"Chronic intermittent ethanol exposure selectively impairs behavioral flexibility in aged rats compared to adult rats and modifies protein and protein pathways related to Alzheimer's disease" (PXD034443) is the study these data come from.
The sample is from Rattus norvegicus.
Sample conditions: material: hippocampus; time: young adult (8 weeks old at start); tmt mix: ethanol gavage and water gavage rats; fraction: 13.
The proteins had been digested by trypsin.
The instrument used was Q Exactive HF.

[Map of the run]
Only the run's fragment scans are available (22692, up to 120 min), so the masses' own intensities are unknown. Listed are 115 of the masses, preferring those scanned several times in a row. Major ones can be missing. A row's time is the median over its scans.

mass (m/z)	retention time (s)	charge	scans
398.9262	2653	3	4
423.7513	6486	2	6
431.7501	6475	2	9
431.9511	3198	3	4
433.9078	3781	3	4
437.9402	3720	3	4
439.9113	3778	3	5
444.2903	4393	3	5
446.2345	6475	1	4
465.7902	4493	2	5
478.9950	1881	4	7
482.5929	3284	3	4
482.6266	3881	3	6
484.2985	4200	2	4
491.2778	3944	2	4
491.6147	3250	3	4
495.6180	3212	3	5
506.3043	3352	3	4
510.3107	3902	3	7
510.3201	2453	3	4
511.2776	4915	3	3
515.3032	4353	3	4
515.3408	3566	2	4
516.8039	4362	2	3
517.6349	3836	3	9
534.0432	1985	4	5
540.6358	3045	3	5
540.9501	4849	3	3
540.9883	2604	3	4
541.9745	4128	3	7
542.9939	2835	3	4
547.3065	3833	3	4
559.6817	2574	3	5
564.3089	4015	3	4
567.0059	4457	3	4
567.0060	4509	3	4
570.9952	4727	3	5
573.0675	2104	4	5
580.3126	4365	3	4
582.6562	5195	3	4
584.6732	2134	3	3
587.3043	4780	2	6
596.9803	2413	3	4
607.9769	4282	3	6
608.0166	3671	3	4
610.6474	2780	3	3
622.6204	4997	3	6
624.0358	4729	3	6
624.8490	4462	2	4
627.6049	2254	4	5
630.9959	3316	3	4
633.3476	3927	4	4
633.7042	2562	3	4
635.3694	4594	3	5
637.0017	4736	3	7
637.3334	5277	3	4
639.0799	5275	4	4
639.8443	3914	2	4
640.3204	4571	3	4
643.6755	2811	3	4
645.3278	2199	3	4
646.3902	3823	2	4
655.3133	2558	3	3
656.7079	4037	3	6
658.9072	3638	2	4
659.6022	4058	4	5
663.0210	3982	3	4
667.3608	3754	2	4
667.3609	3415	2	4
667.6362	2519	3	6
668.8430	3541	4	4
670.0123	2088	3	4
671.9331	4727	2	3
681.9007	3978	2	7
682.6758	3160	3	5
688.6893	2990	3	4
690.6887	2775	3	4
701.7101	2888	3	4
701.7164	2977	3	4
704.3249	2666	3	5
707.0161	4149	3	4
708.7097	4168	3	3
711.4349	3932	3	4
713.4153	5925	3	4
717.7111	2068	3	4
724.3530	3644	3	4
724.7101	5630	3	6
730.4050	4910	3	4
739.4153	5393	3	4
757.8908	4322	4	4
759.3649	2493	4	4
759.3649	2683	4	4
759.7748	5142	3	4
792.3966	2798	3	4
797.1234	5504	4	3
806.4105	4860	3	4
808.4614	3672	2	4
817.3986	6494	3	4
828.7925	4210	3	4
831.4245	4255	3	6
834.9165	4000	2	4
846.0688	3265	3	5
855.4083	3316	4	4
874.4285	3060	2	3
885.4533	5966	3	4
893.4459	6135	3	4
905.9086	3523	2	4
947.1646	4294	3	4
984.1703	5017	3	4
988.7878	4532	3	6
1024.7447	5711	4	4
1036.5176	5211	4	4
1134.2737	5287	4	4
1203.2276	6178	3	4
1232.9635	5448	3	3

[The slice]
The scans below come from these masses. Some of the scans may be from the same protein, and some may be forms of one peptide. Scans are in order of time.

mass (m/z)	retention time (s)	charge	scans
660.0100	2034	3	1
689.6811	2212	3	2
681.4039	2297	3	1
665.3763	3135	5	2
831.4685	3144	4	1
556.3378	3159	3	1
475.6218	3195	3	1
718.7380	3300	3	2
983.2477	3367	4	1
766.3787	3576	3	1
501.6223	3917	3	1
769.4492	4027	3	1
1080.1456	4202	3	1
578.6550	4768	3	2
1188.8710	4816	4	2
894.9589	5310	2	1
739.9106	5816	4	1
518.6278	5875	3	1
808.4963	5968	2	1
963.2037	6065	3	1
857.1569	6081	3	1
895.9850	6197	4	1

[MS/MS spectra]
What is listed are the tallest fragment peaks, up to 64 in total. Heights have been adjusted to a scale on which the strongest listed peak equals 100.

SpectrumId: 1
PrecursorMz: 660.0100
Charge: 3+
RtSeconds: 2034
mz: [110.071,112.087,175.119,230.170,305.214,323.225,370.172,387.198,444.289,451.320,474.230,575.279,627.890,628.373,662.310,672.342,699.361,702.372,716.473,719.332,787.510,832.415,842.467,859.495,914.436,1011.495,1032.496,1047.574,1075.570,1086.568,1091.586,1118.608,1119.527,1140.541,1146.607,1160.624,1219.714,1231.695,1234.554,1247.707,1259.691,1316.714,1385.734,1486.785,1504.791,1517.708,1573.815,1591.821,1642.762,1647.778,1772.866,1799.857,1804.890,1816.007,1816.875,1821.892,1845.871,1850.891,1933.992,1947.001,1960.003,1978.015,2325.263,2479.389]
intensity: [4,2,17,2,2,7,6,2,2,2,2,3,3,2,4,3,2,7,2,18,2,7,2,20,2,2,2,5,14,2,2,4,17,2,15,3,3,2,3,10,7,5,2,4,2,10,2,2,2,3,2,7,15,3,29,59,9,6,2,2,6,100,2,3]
Marked peaks: [(175.119, "y1"), (387.198, "y3"), (474.230, "y4"), (575.279, "y5"), (662.310, "y6"), (719.332, "y7"), (832.415, "y8"), (1032.496, "y10"), (1119.527, "y11"), (1234.554, "y12"), (1517.708, "y15"), (859.495, "b5"), (1075.570, "b7"), (1146.607, "b8"), (1259.691, "b9"), (1316.714, "b10"), (702.372, "b11^2"), (1504.791, "b12"), (1591.821, "b13"), (370.172, "y3-17"), (628.373, "b3-17"), (842.467, "b5-17"), (1385.734, "b11-18"), (1486.785, "b12-18"), (1573.815, "b13-18"), (1047.574, "a7"), (1118.608, "a8"), (1231.695, "a9"), (1978.015, "p"), (112.087, "R-17 immonium"), (305.214, "tag ion")]
Candidate peptides:
  (+304.21)-RPSVDSEALGSTSPDR (prob. 99%)

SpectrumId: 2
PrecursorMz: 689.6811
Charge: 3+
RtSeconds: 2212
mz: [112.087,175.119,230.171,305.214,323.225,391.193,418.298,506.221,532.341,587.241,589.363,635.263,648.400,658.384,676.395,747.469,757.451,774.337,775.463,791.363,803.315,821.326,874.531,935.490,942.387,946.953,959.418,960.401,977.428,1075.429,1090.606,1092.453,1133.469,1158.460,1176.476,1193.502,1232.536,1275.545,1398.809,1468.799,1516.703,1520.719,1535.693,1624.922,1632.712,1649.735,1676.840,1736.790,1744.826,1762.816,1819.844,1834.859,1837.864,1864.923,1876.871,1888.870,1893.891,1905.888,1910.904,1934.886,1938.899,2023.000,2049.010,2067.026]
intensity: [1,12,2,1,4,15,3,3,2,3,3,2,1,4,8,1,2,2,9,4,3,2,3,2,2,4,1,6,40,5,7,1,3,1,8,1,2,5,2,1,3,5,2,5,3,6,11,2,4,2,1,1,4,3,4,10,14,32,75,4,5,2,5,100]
Marked peaks: [(175.119, "y1"), (391.193, "y3"), (506.221, "y4"), (635.263, "y5"), (791.363, "y6"), (977.428, "y8"), (1092.453, "y9"), (1193.502, "y10"), (1535.693, "y14"), (1649.735, "y15"), (418.298, "b1"), (532.341, "b2"), (589.363, "b3"), (676.395, "b4"), (775.463, "b5"), (874.531, "b6"), (1090.606, "b8"), (1676.840, "b13"), (946.953, "b15^2"), (774.337, "y6-17"), (959.418, "y8-18"), (960.401, "y8-17"), (1075.429, "y9-17"), (1176.476, "y10-17"), (1275.545, "y11-17"), (1632.712, "y15-17"), (658.384, "b4-18"), (757.451, "b5-18"), (648.400, "a4"), (747.469, "a5"), (2067.026, "p"), (112.087, "R-17 immonium"), (305.214, "tag ion")]
Candidate peptides:
  (+304.21)-LNGSVVTDGEREDSER (prob. 99%)

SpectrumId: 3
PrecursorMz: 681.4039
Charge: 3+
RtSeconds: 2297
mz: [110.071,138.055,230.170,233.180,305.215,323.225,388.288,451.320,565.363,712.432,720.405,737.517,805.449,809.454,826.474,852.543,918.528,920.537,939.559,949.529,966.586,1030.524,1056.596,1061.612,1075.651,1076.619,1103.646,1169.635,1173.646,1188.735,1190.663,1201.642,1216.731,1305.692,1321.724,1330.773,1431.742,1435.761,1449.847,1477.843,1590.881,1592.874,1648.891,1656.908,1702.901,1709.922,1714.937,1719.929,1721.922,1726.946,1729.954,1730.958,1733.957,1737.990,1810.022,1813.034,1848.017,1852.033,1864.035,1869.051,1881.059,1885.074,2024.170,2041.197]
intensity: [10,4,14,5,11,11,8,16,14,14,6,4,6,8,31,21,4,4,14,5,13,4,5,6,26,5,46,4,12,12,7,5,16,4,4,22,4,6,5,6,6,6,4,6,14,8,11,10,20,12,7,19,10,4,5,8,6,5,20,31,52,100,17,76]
Marked peaks: [(451.320, "y1"), (565.363, "y2"), (712.432, "y3"), (826.474, "y4"), (939.559, "y5"), (1076.619, "y6"), (1190.663, "y7"), (1305.692, "y8"), (737.517, "b1"), (852.543, "b2"), (966.586, "b3"), (1103.646, "b4"), (1216.731, "b5"), (1330.773, "b6"), (1477.843, "b7"), (809.454, "y4-17"), (1075.651, "a4"), (1188.735, "a5"), (1449.847, "a7"), (110.071, "H immonium"), (305.215, "tag ion")]
Candidate peptides:
  (+304.21)-K(+304.21)DNHLNFNK(+304.21) (prob. 99%)

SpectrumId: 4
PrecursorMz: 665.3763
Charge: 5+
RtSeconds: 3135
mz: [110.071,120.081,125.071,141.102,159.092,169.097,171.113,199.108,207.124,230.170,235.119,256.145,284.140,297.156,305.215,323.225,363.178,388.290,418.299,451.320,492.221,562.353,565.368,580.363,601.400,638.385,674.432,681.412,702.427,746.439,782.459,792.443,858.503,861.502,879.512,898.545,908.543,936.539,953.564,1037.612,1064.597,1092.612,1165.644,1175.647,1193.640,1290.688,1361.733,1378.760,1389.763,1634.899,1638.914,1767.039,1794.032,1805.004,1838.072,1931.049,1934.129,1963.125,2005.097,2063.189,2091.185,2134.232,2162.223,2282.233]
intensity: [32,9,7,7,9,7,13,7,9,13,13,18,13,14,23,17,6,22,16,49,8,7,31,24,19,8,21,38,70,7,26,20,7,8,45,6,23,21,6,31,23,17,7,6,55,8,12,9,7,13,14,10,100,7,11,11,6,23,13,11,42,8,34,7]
Marked peaks: [(451.320, "y1"), (580.363, "y2"), (681.412, "y3"), (782.459, "y4"), (879.512, "y5"), (418.299, "b1"), (565.368, "b2"), (702.427, "b3"), (936.539, "b5"), (1064.597, "b6"), (1193.640, "b7"), (1290.688, "b8"), (1361.733, "b9"), (1794.032, "b10"), (562.353, "y2-18"), (861.502, "y5-18"), (674.432, "a3"), (908.543, "a5"), (1165.644, "a7"), (141.102, "PA-28 internal"), (169.097, "PA internal"), (171.113, "PT-28 internal"), (199.108, "PT internal"), (207.124, "HP-28 internal"), (235.119, "HP internal"), (256.145, "PW-28 internal"), (284.140, "PW internal"), (297.156, "PAQ internal"), (363.178, "PHQ internal"), (492.221, "PHQE internal"), (601.400, "PAK(+304.21) internal"), (110.071, "H immonium"), (120.081, "F immonium"), (159.092, "W immonium"), (305.215, "tag ion")]
Candidate peptides:
  (+304.21)-LFHPHQEPAK(+304.21)PAQAPWPTTEK(+304.21) (prob. 99%)

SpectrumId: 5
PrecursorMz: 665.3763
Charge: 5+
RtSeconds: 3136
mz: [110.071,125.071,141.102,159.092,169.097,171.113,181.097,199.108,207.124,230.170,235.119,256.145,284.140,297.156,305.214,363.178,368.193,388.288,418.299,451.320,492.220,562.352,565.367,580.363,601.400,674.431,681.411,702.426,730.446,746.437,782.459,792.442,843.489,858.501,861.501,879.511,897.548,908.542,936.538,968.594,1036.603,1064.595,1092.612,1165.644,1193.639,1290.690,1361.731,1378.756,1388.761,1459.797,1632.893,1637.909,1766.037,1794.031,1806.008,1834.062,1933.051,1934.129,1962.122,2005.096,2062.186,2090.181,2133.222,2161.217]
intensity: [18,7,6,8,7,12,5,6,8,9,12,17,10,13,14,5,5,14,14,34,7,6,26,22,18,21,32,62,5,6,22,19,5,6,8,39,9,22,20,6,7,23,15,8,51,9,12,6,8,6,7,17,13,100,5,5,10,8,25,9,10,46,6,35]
The same precursor as scan 4 and at about the same time. The peaks in common include scan 4's b8, b9, b10, y1, y2, y3, y4 and y5.
Marked peaks: [(451.320, "y1"), (580.363, "y2"), (681.411, "y3"), (782.459, "y4"), (879.511, "y5"), (418.299, "b1"), (565.367, "b2"), (702.426, "b3"), (936.538, "b5"), (1064.595, "b6"), (1193.639, "b7"), (1290.690, "b8"), (1361.731, "b9"), (1794.031, "b10"), (1962.122, "b12"), (2090.181, "b13"), (2161.217, "b14"), (562.352, "y2-18"), (861.501, "y5-18"), (674.431, "a3"), (908.542, "a5"), (1036.603, "a6"), (1165.644, "a7"), (1766.037, "a10"), (1934.129, "a12"), (2062.186, "a13"), (2133.222, "a14"), (141.102, "PA-28 internal"), (169.097, "PA internal"), (171.113, "PT-28 internal"), (181.097, "PT-18 internal"), (199.108, "PT internal"), (207.124, "HP-28 internal"), (235.119, "HP internal"), (256.145, "PW-28 internal"), (284.140, "PW internal"), (297.156, "PAQ internal"), (363.178, "PHQ internal"), (368.193, "PAQA internal"), (492.220, "PHQE internal"), (601.400, "PAK(+304.21) internal"), (730.446, "EPAK(+304.21) internal"), (897.548, "PAK(+304.21)PAQ internal"), (110.071, "H immonium"), (159.092, "W immonium"), (305.214, "tag ion")]
Candidate peptides:
  (+304.21)-LFHPHQEPAK(+304.21)PAQAPWPTTEK(+304.21) (prob. 99%)

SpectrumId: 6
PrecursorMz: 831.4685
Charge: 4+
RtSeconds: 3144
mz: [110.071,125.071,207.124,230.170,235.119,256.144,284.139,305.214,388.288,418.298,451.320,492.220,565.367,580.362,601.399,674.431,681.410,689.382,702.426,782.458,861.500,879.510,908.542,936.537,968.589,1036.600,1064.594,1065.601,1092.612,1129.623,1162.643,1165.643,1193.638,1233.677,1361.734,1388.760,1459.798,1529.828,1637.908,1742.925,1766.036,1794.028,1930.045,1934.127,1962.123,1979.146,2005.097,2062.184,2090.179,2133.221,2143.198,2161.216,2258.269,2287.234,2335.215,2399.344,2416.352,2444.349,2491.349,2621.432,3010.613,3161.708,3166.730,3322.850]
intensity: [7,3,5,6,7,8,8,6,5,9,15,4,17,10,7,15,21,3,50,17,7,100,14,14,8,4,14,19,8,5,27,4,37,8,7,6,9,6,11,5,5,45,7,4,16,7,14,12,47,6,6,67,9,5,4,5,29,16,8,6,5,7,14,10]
The same neutral mass as scan 4, at another charge and at about the same time. Shared peaks include that scan's b7, b9, b10, y1, y2, y3, y4 and y5.
Marked peaks: [(451.320, "y1"), (580.362, "y2"), (681.410, "y3"), (782.458, "y4"), (879.510, "y5"), (1162.643, "y7"), (1233.677, "y8"), (1529.828, "y11"), (2621.432, "y18"), (418.298, "b1"), (565.367, "b2"), (702.426, "b3"), (936.537, "b5"), (1064.594, "b6"), (1193.638, "b7"), (1361.734, "b9"), (1794.028, "b10"), (1962.123, "b12"), (2090.179, "b13"), (2161.216, "b14"), (2258.269, "b15"), (2444.349, "b16"), (861.500, "y5-18"), (2143.198, "b14-18"), (674.431, "a3"), (908.542, "a5"), (1036.600, "a6"), (1165.643, "a7"), (1766.036, "a10"), (1934.127, "a12"), (2062.184, "a13"), (2133.221, "a14"), (2416.352, "a16"), (3322.850, "p"), (207.124, "HP-28 internal"), (235.119, "HP internal"), (256.144, "PW-28 internal"), (284.139, "PW internal"), (492.220, "PHQE internal"), (601.399, "PAK(+304.21) internal"), (110.071, "H immonium"), (305.214, "tag ion"), (1065.601, "b6 M+1")]
Candidate peptides:
  (+304.21)-LFHPHQEPAK(+304.21)PAQAPWPTTEK(+304.21) (prob. 99%)

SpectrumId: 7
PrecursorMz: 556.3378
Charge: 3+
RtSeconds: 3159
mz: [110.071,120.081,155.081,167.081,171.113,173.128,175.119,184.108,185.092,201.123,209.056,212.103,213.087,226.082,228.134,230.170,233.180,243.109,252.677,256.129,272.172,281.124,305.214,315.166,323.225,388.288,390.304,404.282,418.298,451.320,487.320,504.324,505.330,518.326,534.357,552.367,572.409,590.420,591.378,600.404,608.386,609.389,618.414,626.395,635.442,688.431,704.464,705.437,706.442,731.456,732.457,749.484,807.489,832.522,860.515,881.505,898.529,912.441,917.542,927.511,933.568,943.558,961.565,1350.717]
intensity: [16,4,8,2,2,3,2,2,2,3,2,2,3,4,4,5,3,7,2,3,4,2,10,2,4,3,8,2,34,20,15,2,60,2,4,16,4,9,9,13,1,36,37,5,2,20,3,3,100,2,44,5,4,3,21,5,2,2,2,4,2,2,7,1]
Marked peaks: [(451.320, "y1"), (552.367, "y2"), (609.389, "y3"), (706.442, "y4"), (807.489, "y5"), (418.298, "b1"), (505.330, "b2"), (618.414, "b3"), (732.457, "b4"), (860.515, "b5"), (961.565, "b6"), (534.357, "y2-18"), (591.378, "y3-18"), (688.431, "y4-18"), (917.542, "y6-18"), (487.320, "b2-18"), (600.404, "b3-18"), (943.558, "b6-18"), (390.304, "a1"), (590.420, "a3"), (704.464, "a4"), (832.522, "a5"), (933.568, "a6"), (155.081, "PG internal"), (173.128, "SI-28 internal"), (201.123, "SI internal"), (228.134, "IN internal"), (243.109, "NQ internal"), (256.129, "TPG internal"), (315.166, "SIN internal"), (305.214, "tag ion")]
Candidate peptides:
  (+304.21)-ISINQTPGTK(+304.21) (prob. 99%)

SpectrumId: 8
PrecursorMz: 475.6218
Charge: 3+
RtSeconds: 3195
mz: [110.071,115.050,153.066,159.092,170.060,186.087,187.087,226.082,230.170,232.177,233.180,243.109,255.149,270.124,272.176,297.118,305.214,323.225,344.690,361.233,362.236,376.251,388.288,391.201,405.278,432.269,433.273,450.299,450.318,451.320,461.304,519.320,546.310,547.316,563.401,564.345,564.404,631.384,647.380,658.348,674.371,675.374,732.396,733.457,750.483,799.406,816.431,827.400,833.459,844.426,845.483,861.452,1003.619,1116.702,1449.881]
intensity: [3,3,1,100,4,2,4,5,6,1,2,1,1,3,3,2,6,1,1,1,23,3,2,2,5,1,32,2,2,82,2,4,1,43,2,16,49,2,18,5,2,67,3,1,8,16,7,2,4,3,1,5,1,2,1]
Marked peaks: [(451.320, "y1"), (564.404, "y2"), (750.483, "y3"), (362.236, "b1"), (433.273, "b2"), (547.316, "b3"), (675.374, "b4"), (861.452, "b5"), (733.457, "y3-17"), (658.348, "b4-17"), (844.426, "b5-17"), (405.278, "a2"), (519.320, "a3"), (647.380, "a4"), (833.459, "a5"), (186.087, "AN internal"), (243.109, "NQ internal"), (159.092, "W immonium"), (305.214, "tag ion")]
Candidate peptides:
  (+304.21)-GANQWIK(+304.21) (prob. 99%)

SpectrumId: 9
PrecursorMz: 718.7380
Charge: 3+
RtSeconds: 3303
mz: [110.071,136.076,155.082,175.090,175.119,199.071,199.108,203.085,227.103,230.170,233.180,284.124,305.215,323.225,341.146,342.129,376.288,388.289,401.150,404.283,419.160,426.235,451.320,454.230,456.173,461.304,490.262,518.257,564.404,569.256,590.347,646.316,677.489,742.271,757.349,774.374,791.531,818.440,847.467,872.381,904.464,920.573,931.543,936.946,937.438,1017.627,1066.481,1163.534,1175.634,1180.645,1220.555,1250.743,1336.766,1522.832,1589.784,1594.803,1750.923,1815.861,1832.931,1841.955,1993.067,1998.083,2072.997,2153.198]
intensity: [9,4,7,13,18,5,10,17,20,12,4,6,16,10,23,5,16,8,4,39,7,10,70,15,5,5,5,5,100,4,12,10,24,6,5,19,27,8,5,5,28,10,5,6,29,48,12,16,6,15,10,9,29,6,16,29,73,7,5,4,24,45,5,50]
Marked peaks: [(175.119, "y1"), (904.464, "y8"), (1336.766, "y9"), (1522.832, "y11"), (1750.923, "y13"), (404.283, "b1"), (818.440, "b5"), (1250.743, "b6"), (376.288, "a1"), (847.467, "PMADK(+304.21) internal"), (305.215, "tag ion")]
Candidate peptides:
  (+304.21)-VPMADK(+304.21)PGNTVNFR (prob. 90%)

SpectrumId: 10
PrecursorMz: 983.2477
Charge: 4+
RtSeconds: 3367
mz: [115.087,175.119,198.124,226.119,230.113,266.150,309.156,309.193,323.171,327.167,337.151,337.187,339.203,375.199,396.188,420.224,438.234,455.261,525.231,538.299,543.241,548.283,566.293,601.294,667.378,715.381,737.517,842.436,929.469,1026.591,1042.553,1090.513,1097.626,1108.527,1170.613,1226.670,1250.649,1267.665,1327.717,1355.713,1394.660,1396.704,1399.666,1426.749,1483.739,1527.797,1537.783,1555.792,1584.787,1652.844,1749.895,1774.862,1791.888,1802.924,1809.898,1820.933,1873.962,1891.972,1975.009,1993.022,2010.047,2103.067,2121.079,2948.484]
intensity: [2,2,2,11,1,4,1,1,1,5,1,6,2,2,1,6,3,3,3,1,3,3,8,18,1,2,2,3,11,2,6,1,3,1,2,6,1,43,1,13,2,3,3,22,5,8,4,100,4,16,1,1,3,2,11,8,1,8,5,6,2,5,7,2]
Marked peaks: [(175.119, "y1"), (375.199, "y3"), (601.294, "y5"), (842.436, "y7"), (929.469, "y8"), (1042.553, "y9"), (1170.613, "y10"), (1267.665, "y11"), (1396.704, "y12"), (1483.739, "y13"), (1584.787, "y14"), (1809.898, "y16"), (737.517, "b1"), (1026.591, "b3"), (1097.626, "b4"), (1226.670, "b5"), (1355.713, "b6"), (1426.749, "b7"), (1555.792, "b8"), (1652.844, "b9"), (1749.895, "b10"), (1820.933, "b11"), (1891.972, "b12"), (1993.022, "b13"), (2121.079, "b14"), (1250.649, "y11-17"), (1791.888, "y16-18"), (1537.783, "b8-18"), (1802.924, "b11-18"), (1873.962, "b12-18"), (1975.009, "b13-18"), (2103.067, "b14-18"), (1327.717, "a6"), (1527.797, "a8"), (198.124, "QP-28 internal"), (226.119, "QP internal"), (230.113, "TQ internal"), (266.150, "PPA internal"), (309.156, "TQP-18 internal"), (327.167, "TQP internal"), (337.187, "PPAA internal"), (339.203, "PQL internal"), (438.234, "PPAAT internal"), (543.241, "PQTSE internal"), (566.293, "PPAATQ internal"), (667.378, "PQLSQL internal")]
Candidate peptides:
  (+304.21)-K(+304.21)C(+57.02)EAEEAEPPAATQPQTSEPQLSQLPEAER (prob. 99%)

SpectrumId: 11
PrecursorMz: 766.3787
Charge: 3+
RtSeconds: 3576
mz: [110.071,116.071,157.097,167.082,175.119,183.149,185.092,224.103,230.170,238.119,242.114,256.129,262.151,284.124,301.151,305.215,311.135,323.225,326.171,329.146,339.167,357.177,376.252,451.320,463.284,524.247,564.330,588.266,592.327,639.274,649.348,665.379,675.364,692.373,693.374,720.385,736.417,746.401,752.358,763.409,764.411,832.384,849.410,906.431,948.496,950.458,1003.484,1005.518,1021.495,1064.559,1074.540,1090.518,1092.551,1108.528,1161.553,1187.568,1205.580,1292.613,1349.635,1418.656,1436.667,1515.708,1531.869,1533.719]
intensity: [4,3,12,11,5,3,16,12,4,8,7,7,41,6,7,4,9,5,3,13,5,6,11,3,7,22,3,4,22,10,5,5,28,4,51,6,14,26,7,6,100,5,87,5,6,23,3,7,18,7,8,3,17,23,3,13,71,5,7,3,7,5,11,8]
Marked peaks: [(175.119, "y1"), (262.151, "y2"), (524.247, "y4"), (639.274, "y5"), (752.358, "y6"), (849.410, "y7"), (950.458, "y8"), (1021.495, "y9"), (1108.528, "y10"), (1205.580, "y11"), (1292.613, "y12"), (1349.635, "y13"), (1436.667, "y14"), (1533.719, "y15"), (376.252, "b1"), (463.284, "b2"), (592.327, "b3"), (693.374, "b4"), (764.411, "b5"), (948.496, "b7"), (1005.518, "b8"), (1092.551, "b9"), (311.135, "y5-18^2"), (832.384, "y7-17"), (1003.484, "y9-18"), (1090.518, "y10-18"), (1187.568, "y11-18"), (1418.656, "y14-18"), (1515.708, "y15-18"), (675.364, "b4-18"), (746.401, "b5-18"), (1074.540, "b9-18"), (564.330, "a3"), (665.379, "a4"), (736.417, "a5"), (1064.559, "a9"), (157.097, "PS-28 internal"), (167.082, "PS-18 internal"), (185.092, "PS internal"), (224.103, "PSG-18 internal"), (238.119, "APS-18 internal"), (242.114, "PSG internal"), (256.129, "APS internal"), (326.171, "PLD internal"), (329.146, "PSGS internal"), (357.177, "TAPS internal"), (588.266, "PLDFD internal"), (305.215, "tag ion")]
Candidate peptides:
  (+304.21)-ASETAPSGSPSATPLDFDSR (prob. 99%)

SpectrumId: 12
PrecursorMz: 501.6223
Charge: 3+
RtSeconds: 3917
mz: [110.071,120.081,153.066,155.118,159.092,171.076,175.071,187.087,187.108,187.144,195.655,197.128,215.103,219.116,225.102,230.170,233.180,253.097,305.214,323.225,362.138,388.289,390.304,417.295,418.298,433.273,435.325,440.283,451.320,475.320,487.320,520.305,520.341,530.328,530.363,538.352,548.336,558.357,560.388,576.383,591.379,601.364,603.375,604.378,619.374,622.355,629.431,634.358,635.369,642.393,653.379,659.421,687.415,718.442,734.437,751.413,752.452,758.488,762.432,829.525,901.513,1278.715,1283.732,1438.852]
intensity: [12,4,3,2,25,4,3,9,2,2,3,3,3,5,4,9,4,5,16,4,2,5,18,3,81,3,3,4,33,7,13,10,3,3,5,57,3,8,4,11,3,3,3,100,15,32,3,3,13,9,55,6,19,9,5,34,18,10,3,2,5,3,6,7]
Marked peaks: [(451.320, "y1"), (538.352, "y2"), (653.379, "y3"), (752.452, "y4"), (418.298, "b1"), (604.378, "b2"), (751.413, "b3"), (520.341, "y2-18"), (635.369, "y3-18"), (734.437, "y4-18"), (687.415, "b3-64"), (901.513, "b5-64"), (390.304, "a1"), (576.383, "a2"), (187.108, "VD-28 internal"), (215.103, "VD internal"), (362.138, "M(+15.99)VD internal"), (159.092, "W immonium"), (305.214, "tag ion")]
Candidate peptides:
  (+304.21)-IWM(+15.99)VDSK(+304.21) (prob. 99%)

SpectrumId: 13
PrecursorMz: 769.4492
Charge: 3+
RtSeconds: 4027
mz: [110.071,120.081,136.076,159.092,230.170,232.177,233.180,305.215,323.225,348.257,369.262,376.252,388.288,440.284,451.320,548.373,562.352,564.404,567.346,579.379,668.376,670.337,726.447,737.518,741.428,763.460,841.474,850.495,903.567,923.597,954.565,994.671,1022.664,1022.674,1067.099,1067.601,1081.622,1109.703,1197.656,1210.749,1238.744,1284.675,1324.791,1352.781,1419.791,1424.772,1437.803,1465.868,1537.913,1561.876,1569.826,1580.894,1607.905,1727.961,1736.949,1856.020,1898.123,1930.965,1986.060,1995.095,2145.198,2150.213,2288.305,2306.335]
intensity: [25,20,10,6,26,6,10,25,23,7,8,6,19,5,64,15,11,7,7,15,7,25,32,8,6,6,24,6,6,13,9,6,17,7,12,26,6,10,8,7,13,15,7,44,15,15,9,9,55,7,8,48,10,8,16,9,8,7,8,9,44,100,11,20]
Marked peaks: [(451.320, "y1"), (579.379, "y2"), (726.447, "y3"), (841.474, "y4"), (954.565, "y5"), (1284.675, "y8"), (1569.826, "y10"), (737.518, "b1"), (369.262, "b1^2"), (923.597, "b2"), (1022.664, "b3"), (1109.703, "b4"), (1238.744, "b5"), (1352.781, "b6"), (1465.868, "b7"), (1580.894, "b8"), (1727.961, "b9"), (1856.020, "b10"), (562.352, "y2-17"), (668.376, "b6-17^2"), (994.671, "a3"), (1210.749, "a5"), (1324.791, "a6"), (2306.335, "p"), (120.081, "F immonium"), (159.092, "W immonium"), (305.215, "tag ion")]
Candidate peptides:
  (+304.21)-K(+304.21)WVSENLDFQK(+304.21) (prob. 99%)

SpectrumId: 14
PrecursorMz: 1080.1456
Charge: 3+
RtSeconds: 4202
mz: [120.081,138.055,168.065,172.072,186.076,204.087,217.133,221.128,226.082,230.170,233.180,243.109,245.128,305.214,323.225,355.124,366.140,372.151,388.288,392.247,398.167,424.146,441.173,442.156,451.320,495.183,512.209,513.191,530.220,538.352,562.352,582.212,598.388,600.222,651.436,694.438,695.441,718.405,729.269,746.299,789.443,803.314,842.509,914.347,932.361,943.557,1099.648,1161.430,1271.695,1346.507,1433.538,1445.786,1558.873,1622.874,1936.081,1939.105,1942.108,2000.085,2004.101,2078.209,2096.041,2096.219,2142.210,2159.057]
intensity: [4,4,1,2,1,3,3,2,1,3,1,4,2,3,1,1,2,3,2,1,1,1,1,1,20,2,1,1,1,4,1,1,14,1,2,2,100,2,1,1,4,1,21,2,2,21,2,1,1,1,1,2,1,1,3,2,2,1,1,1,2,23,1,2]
Marked peaks: [(451.320, "y1"), (598.388, "y2"), (695.441, "y3"), (842.509, "y4"), (943.557, "y5"), (1099.648, "y7"), (1271.695, "y9"), (172.072, "b2"), (243.109, "b3"), (372.151, "b4"), (530.220, "b6"), (746.299, "b8"), (803.314, "b9"), (932.361, "b10"), (1161.430, "b13"), (1346.507, "b15"), (1433.538, "b16"), (226.082, "b3-17"), (355.124, "b4-17"), (441.173, "b5-18"), (442.156, "b5-17"), (512.209, "b6-18"), (513.191, "b6-17"), (600.222, "b7-17"), (729.269, "b8-17"), (914.347, "b10-18"), (217.133, "FP-28 internal"), (245.128, "FP internal"), (120.081, "F immonium"), (305.214, "tag ion")]
Candidate peptides:
  NGAESASEGEGGDANSGSTDSSGDGVTFPFK(+304.21) (prob. 99%)

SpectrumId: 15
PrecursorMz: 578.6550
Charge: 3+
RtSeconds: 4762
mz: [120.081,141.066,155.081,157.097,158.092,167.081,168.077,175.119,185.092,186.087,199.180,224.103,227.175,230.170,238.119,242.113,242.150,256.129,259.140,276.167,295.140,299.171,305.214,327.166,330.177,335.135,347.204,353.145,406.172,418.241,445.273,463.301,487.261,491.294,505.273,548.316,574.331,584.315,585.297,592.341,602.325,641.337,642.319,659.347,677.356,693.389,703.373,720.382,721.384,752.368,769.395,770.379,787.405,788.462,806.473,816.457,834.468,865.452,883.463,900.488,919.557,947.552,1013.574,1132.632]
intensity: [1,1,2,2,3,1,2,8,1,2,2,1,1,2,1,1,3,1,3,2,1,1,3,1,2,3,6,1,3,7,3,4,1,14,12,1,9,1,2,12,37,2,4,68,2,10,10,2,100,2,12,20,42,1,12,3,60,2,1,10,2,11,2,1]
Marked peaks: [(175.119, "y1"), (276.167, "y2"), (347.204, "y3"), (418.241, "y4"), (505.273, "y5"), (602.325, "y6"), (659.347, "y7"), (330.177, "y7^2"), (787.405, "y8"), (900.488, "y9"), (1013.574, "y10"), (491.294, "b1"), (592.341, "b2"), (721.384, "b3"), (834.468, "b4"), (947.552, "b5"), (1132.632, "b7"), (158.092, "y1-17"), (259.140, "y2-17"), (487.261, "y5-18"), (584.315, "y6-18"), (585.297, "y6-17"), (641.337, "y7-18"), (642.319, "y7-17"), (769.395, "y8-18"), (770.379, "y8-17"), (883.463, "y9-17"), (574.331, "b2-18"), (703.373, "b3-18"), (816.457, "b4-18"), (463.301, "a1"), (693.389, "a3"), (806.473, "a4"), (919.557, "a5"), (155.081, "GP internal"), (157.097, "PS-28 internal"), (167.081, "PS-18 internal"), (185.092, "PS internal"), (186.087, "QG internal"), (199.180, "LL-28 internal"), (224.103, "GPS-18 internal"), (227.175, "LL internal"), (238.119, "PSA-18 internal"), (242.113, "GPS internal"), (242.150, "LQ internal"), (256.129, "PSA internal"), (299.171, "LQG internal"), (327.166, "PSAA internal"), (305.214, "tag ion")]
Candidate peptides:
  (+304.21)-WTELLQGPSAATR (prob. 99%)

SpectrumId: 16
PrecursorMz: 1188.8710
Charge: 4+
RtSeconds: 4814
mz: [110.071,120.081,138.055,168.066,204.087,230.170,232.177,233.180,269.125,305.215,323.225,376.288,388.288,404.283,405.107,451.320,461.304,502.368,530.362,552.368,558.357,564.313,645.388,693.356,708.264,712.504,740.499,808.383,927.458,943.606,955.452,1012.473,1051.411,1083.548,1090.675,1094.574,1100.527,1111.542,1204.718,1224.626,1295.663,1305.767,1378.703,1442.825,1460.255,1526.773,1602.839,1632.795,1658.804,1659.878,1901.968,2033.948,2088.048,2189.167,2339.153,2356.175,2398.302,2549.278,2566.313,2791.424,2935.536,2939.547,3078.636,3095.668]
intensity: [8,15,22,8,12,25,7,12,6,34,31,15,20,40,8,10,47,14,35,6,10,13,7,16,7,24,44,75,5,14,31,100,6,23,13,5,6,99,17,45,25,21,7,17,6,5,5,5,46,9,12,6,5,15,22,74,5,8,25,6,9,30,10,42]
Marked peaks: -
Candidate peptides: not identified

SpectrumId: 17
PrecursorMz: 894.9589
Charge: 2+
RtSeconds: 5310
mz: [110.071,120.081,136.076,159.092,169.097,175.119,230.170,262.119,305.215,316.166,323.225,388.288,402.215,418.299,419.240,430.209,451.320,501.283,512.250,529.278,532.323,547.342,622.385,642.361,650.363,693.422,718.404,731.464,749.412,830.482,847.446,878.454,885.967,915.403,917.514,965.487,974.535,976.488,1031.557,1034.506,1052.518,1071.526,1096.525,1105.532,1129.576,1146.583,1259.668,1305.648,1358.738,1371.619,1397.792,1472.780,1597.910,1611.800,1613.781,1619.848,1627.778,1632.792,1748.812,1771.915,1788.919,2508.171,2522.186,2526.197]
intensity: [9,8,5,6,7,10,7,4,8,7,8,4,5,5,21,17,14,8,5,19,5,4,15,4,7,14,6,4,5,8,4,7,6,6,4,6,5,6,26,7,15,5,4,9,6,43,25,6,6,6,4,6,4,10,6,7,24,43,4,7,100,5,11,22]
Marked peaks: [(175.119, "y1"), (1371.619, "y10"), (418.299, "b1"), (547.342, "b2"), (731.464, "b4"), (1788.919, "p"), (136.076, "Y immonium"), (159.092, "W immonium"), (305.215, "tag ion")]
Candidate peptides:
  (+304.21)-IELAYLC(+57.02)TC(+57.02)WR (prob. 90%)
Likely co-fragmented peptide: (+304.21)-QTSQESSPTESLEEEWIPFR (3+, m/z 895.44): y3 419.240, y4 532.323, y5 718.404, b4 749.412, y6 847.446, b5 878.454, b6 965.487, y7 976.488, b7 1052.518, y8 1105.532, y10 1305.648, y13 1632.792

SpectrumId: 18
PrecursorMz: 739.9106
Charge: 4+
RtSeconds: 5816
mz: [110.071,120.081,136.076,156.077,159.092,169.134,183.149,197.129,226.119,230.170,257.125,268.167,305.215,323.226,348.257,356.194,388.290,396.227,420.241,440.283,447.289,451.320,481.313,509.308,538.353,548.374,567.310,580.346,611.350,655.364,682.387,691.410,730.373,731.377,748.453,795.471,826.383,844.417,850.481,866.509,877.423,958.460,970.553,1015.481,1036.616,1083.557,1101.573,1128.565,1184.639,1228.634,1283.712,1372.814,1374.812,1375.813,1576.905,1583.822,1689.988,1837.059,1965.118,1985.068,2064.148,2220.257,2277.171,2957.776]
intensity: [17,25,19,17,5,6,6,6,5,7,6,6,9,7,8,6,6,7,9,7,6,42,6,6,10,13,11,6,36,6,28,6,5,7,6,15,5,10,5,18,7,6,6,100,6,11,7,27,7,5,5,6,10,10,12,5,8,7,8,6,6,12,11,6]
Marked peaks: [(451.320, "y1"), (611.350, "y2"), (682.387, "y3"), (795.471, "y4"), (866.509, "y5"), (1036.616, "y7"), (1374.812, "y11"), (420.241, "b1"), (567.310, "b2"), (730.373, "b3"), (844.417, "b5"), (958.460, "b6"), (1015.481, "b7"), (1128.565, "b8"), (169.134, "VP-28 internal"), (197.129, "VP internal"), (257.125, "GAQ internal"), (268.167, "PLG internal"), (356.194, "VGAQ internal"), (396.227, "AQVP internal"), (509.308, "PLGAGI internal"), (120.081, "F immonium"), (136.076, "Y immonium"), (305.215, "tag ion"), (1375.813, "y11 M+1")]
Candidate peptides:
  (+304.21)-N(+0.98)FYGGNGIVGAQVPLGAGIALAC(+57.02)K(+304.21) (prob. 99%)

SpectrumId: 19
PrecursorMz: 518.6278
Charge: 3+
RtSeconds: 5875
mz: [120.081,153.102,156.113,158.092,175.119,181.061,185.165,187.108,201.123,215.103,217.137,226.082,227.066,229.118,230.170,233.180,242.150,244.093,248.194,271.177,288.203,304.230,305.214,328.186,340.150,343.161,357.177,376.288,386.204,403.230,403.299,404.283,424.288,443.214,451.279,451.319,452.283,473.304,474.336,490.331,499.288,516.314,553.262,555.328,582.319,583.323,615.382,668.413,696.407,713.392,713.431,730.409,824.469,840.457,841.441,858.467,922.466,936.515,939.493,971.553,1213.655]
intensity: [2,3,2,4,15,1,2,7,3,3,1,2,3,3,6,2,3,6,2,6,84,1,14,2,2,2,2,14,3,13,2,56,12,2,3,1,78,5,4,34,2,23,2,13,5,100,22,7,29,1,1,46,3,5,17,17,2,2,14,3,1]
Marked peaks: [(175.119, "y1"), (288.203, "y2"), (403.230, "y3"), (516.314, "y4"), (615.382, "y5"), (730.409, "y6"), (858.467, "y7"), (971.553, "y8"), (452.283, "b1"), (583.323, "b2"), (696.407, "b3"), (824.469, "b4"), (939.493, "b5"), (158.092, "y1-17"), (271.177, "y2-17"), (386.204, "y3-17"), (499.288, "y4-17"), (840.457, "y7-18"), (841.441, "y7-17"), (922.466, "b5-17"), (424.288, "a1"), (555.328, "a2"), (668.413, "a3"), (187.108, "DV-28 internal"), (201.123, "ID-28 internal"), (215.103, "DV internal"), (229.118, "ID internal"), (242.150, "LQ internal"), (244.093, "QD internal"), (328.186, "DVI internal"), (343.161, "QDV internal"), (357.177, "LQD internal"), (443.214, "DVID internal"), (120.081, "F immonium"), (305.214, "tag ion")]
Candidate peptides:
  (+304.21)-FMLQDVIDLR (prob. 65%)
  (+304.21)-FMLQDVLDLR (prob. 30%)

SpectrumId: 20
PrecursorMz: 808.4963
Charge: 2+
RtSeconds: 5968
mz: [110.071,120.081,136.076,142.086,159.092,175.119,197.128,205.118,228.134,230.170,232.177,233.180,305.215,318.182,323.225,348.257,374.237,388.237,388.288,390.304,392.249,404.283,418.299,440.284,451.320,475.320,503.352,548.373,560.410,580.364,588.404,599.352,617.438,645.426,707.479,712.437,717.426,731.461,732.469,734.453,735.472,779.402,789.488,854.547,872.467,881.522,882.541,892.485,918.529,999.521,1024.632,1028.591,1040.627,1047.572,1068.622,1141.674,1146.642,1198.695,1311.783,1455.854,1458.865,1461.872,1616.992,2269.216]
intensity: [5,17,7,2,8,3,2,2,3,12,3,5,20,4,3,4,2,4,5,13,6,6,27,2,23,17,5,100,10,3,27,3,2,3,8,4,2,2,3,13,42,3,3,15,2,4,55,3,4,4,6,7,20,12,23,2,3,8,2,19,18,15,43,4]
Marked peaks: [(451.320, "y1"), (548.373, "y2"), (734.453, "y3"), (881.522, "y4"), (1028.591, "y5"), (1141.674, "y6"), (1198.695, "y7"), (418.299, "b1"), (475.320, "b2"), (588.404, "b3"), (735.472, "b4"), (882.541, "b5"), (1068.622, "b6"), (717.426, "y3-17"), (390.304, "a1"), (560.410, "a3"), (707.479, "a4"), (854.547, "a5"), (1040.627, "a6"), (318.182, "GLF internal"), (120.081, "F immonium"), (159.092, "W immonium"), (305.215, "tag ion")]
Candidate peptides:
  (+304.21)-IGLFFWPK(+304.21) (prob. 99%)

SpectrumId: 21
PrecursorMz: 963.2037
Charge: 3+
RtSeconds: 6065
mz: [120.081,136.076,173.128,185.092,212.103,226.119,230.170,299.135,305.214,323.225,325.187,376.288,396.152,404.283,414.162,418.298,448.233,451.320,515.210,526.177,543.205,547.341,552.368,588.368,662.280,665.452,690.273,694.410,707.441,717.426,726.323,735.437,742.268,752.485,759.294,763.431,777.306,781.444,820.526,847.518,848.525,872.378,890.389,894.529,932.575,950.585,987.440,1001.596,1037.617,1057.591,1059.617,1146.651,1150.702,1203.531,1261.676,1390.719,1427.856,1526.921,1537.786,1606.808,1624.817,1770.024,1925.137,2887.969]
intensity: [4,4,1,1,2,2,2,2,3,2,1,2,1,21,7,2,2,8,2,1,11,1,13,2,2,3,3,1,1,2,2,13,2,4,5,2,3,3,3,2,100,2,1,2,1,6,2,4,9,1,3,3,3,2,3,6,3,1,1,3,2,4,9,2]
Marked peaks: [(451.320, "y1"), (552.368, "y2"), (665.452, "y3"), (752.485, "y4"), (950.585, "y6"), (1037.617, "y7"), (1150.702, "y8"), (404.283, "b1"), (588.368, "b3"), (735.437, "b4"), (848.525, "b5"), (1059.617, "b7"), (1146.651, "b8"), (1261.676, "b9"), (1390.719, "b10"), (1537.786, "b11"), (1624.817, "b12"), (932.575, "y6-18"), (717.426, "b4-18"), (1606.808, "b12-18"), (376.288, "a1"), (707.441, "a4"), (820.526, "a5"), (185.092, "PS internal"), (212.103, "PN internal"), (299.135, "PNS internal"), (325.187, "LPN internal"), (414.162, "PNSD internal"), (543.205, "PNSDE internal"), (690.273, "PNSDEF internal"), (120.081, "F immonium"), (305.214, "tag ion")]
Candidate peptides:
  (+304.21)-VPSFLPNSDEFSLLSTPSITK(+304.21) (prob. 99%)

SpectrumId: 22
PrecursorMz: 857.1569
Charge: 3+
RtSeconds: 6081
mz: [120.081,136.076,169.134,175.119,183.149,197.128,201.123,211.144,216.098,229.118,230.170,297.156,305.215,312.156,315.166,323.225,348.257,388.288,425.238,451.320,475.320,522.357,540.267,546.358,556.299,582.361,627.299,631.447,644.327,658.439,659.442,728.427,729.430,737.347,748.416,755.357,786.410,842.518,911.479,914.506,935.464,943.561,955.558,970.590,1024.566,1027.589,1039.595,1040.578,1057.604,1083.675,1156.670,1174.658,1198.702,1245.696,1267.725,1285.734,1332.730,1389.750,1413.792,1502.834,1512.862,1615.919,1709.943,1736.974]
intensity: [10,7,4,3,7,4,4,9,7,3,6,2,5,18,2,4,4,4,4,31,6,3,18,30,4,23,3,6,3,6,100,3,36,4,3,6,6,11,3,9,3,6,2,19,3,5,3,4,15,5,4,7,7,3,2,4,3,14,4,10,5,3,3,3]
Marked peaks: [(451.320, "y1"), (582.361, "y2"), (729.430, "y3"), (842.518, "y4"), (943.561, "y5"), (1057.604, "y6"), (1156.670, "y7"), (475.320, "b2"), (546.358, "b3"), (659.442, "b4"), (970.590, "b7"), (1083.675, "b8"), (1198.702, "b9"), (1285.734, "b10"), (1413.792, "b11"), (1512.862, "b12"), (1039.595, "y6-18"), (1040.578, "y6-17"), (1267.725, "b10-18"), (1709.943, "b14-18"), (631.447, "a4"), (169.134, "PV-28 internal"), (183.149, "IP-28 internal"), (197.128, "PV internal"), (201.123, "DL-28 internal"), (211.144, "IP internal"), (216.098, "SQ internal"), (229.118, "DL internal"), (297.156, "SQV-18 internal"), (312.156, "PVD internal"), (315.166, "SQV internal"), (425.238, "IPVD internal"), (540.267, "PVDLD internal"), (627.299, "PVDLDS internal"), (120.081, "F immonium"), (305.215, "tag ion")]
Candidate peptides:
  (+304.21)-GIAIPVDLDSQVNTLFMK(+304.21) (prob. 99%)

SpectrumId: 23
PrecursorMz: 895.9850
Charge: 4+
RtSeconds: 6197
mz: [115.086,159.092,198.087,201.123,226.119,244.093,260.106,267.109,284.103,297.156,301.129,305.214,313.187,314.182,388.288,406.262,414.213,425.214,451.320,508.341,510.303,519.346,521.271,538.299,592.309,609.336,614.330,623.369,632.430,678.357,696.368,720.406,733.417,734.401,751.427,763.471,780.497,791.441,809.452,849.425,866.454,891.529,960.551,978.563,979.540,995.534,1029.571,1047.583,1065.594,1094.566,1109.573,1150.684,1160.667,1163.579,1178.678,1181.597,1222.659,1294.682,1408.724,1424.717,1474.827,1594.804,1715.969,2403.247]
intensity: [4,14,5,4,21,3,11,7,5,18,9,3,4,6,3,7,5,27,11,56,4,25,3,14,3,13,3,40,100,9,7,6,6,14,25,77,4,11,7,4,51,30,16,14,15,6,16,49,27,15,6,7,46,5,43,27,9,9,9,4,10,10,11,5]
Marked peaks: [(451.320, "y1"), (508.341, "y2"), (623.369, "y3"), (751.427, "y4"), (866.454, "y5"), (979.540, "y6"), (1094.566, "y7"), (1181.597, "y8"), (1294.682, "y9"), (1408.724, "y10"), (1594.804, "y11"), (2403.247, "y19"), (406.262, "b1"), (519.346, "b2"), (632.430, "b3"), (763.471, "b4"), (891.529, "b5"), (978.563, "b6"), (1065.594, "b7"), (1178.678, "b8"), (1474.827, "b11"), (1715.969, "b13"), (733.417, "y4-18"), (734.401, "y4-17"), (849.425, "y5-17"), (425.214, "y5-17^2"), (1163.579, "y8-18"), (960.551, "b6-18"), (1047.583, "b7-18"), (1160.667, "b8-18"), (1150.684, "a8"), (201.123, "SL internal"), (226.119, "PQ internal"), (244.093, "DQ internal"), (260.106, "MQ internal"), (297.156, "PQA internal"), (301.129, "WN internal"), (313.187, "AQL internal"), (414.213, "IWN internal"), (538.299, "PQAQL internal"), (609.336, "PQAQLA internal"), (159.092, "W immonium"), (305.214, "tag ion")]
Candidate peptides:
  (+304.21)-TILMQSSLPQAQLASIWNLSDIDQDGK(+304.21) (prob. 99%)

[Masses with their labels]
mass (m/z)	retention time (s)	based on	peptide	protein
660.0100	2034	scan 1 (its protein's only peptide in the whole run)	(+304.21)-RPSVDSEALGSTSPDR	Arhgef17 (rests on one peptide)
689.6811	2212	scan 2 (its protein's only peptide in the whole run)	(+304.21)-LNGSVVTDGEREDSER	Tbcel (rests on one peptide)
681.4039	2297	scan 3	(+304.21)-K(+304.21)DNHLNFNK(+304.21)	Itsn1
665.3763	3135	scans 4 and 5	(+304.21)-LFHPHQEPAK(+304.21)PAQAPWPTTEK(+304.21)	Itsn1
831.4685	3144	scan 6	(+304.21)-LFHPHQEPAK(+304.21)PAQAPWPTTEK(+304.21)	Itsn1
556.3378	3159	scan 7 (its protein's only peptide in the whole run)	(+304.21)-ISINQTPGTK(+304.21)	Lmo7 (rests on one peptide)
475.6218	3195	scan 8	(+304.21)-GANQWIK(+304.21)	Pdha1
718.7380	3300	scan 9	(+304.21)-VPMADK(+304.21)PGNTVNFR	Eif4g3
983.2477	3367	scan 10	(+304.21)-K(+304.21)C(+57.02)EAEEAEPPAATQPQTSEPQLSQLPEAER	Acin1
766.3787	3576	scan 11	(+304.21)-ASETAPSGSPSATPLDFDSR	Eif4g3
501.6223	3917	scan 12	(+304.21)-IWM(+15.99)VDSK(+304.21)	Me3
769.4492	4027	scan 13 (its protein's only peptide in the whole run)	(+304.21)-K(+304.21)WVSENLDFQK(+304.21)	Man1b1 (rests on one peptide)
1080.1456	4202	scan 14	NGAESASEGEGGDANSGSTDSSGDGVTFPFK(+304.21)	Eif4g3
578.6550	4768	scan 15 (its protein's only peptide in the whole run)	(+304.21)-WTELLQGPSAATR	Stx6 (rests on one peptide)
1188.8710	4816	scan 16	unassigned	-
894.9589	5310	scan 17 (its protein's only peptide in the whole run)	(+304.21)-IELAYLC(+57.02)TC(+57.02)WR	Phka2 (rests on one peptide)
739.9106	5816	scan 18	(+304.21)-N(+0.98)FYGGNGIVGAQVPLGAGIALAC(+57.02)K(+304.21)	Pdha1
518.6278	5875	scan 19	(+304.21)-FMLQDVIDLR (I or L uncertain)	Eif4g3
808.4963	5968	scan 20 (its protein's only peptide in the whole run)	(+304.21)-IGLFFWPK(+304.21)	Epb41l4b (or a close relative) (rests on one peptide)
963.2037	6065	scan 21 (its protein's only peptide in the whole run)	(+304.21)-VPSFLPNSDEFSLLSTPSITK(+304.21)	Akap13 (rests on one peptide)
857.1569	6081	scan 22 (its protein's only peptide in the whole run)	(+304.21)-GIAIPVDLDSQVNTLFMK(+304.21)	Itpr2 (rests on one peptide)
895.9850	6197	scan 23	(+304.21)-TILMQSSLPQAQLASIWNLSDIDQDGK(+304.21)	Itsn1

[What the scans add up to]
- Scans 3, 4, 5, 6 and 23: 3 peptides of Intersectin-1 (Itsn1, Q9WVE9). These scans cover residues 247-273, 706-726 and 920-928 of its 1713 residues.
- Scans 8 and 18: 2 peptides of Pyruvate dehydrogenase E1 component subunit alpha, somatic form, mitochondrial (Pdha1, P26284). These scans cover residues 159-182 and 379-385 of its 390 residues.
- Scans 9, 11, 14 and 19: 4 peptides of Eukaryotic translation initiation factor 4 gamma, 3 (Eif4g3, A0A8I6APR0). These scans cover residues 748-778, 990-1003, 1140-1149 and 1254-1273 of its 1734 residues.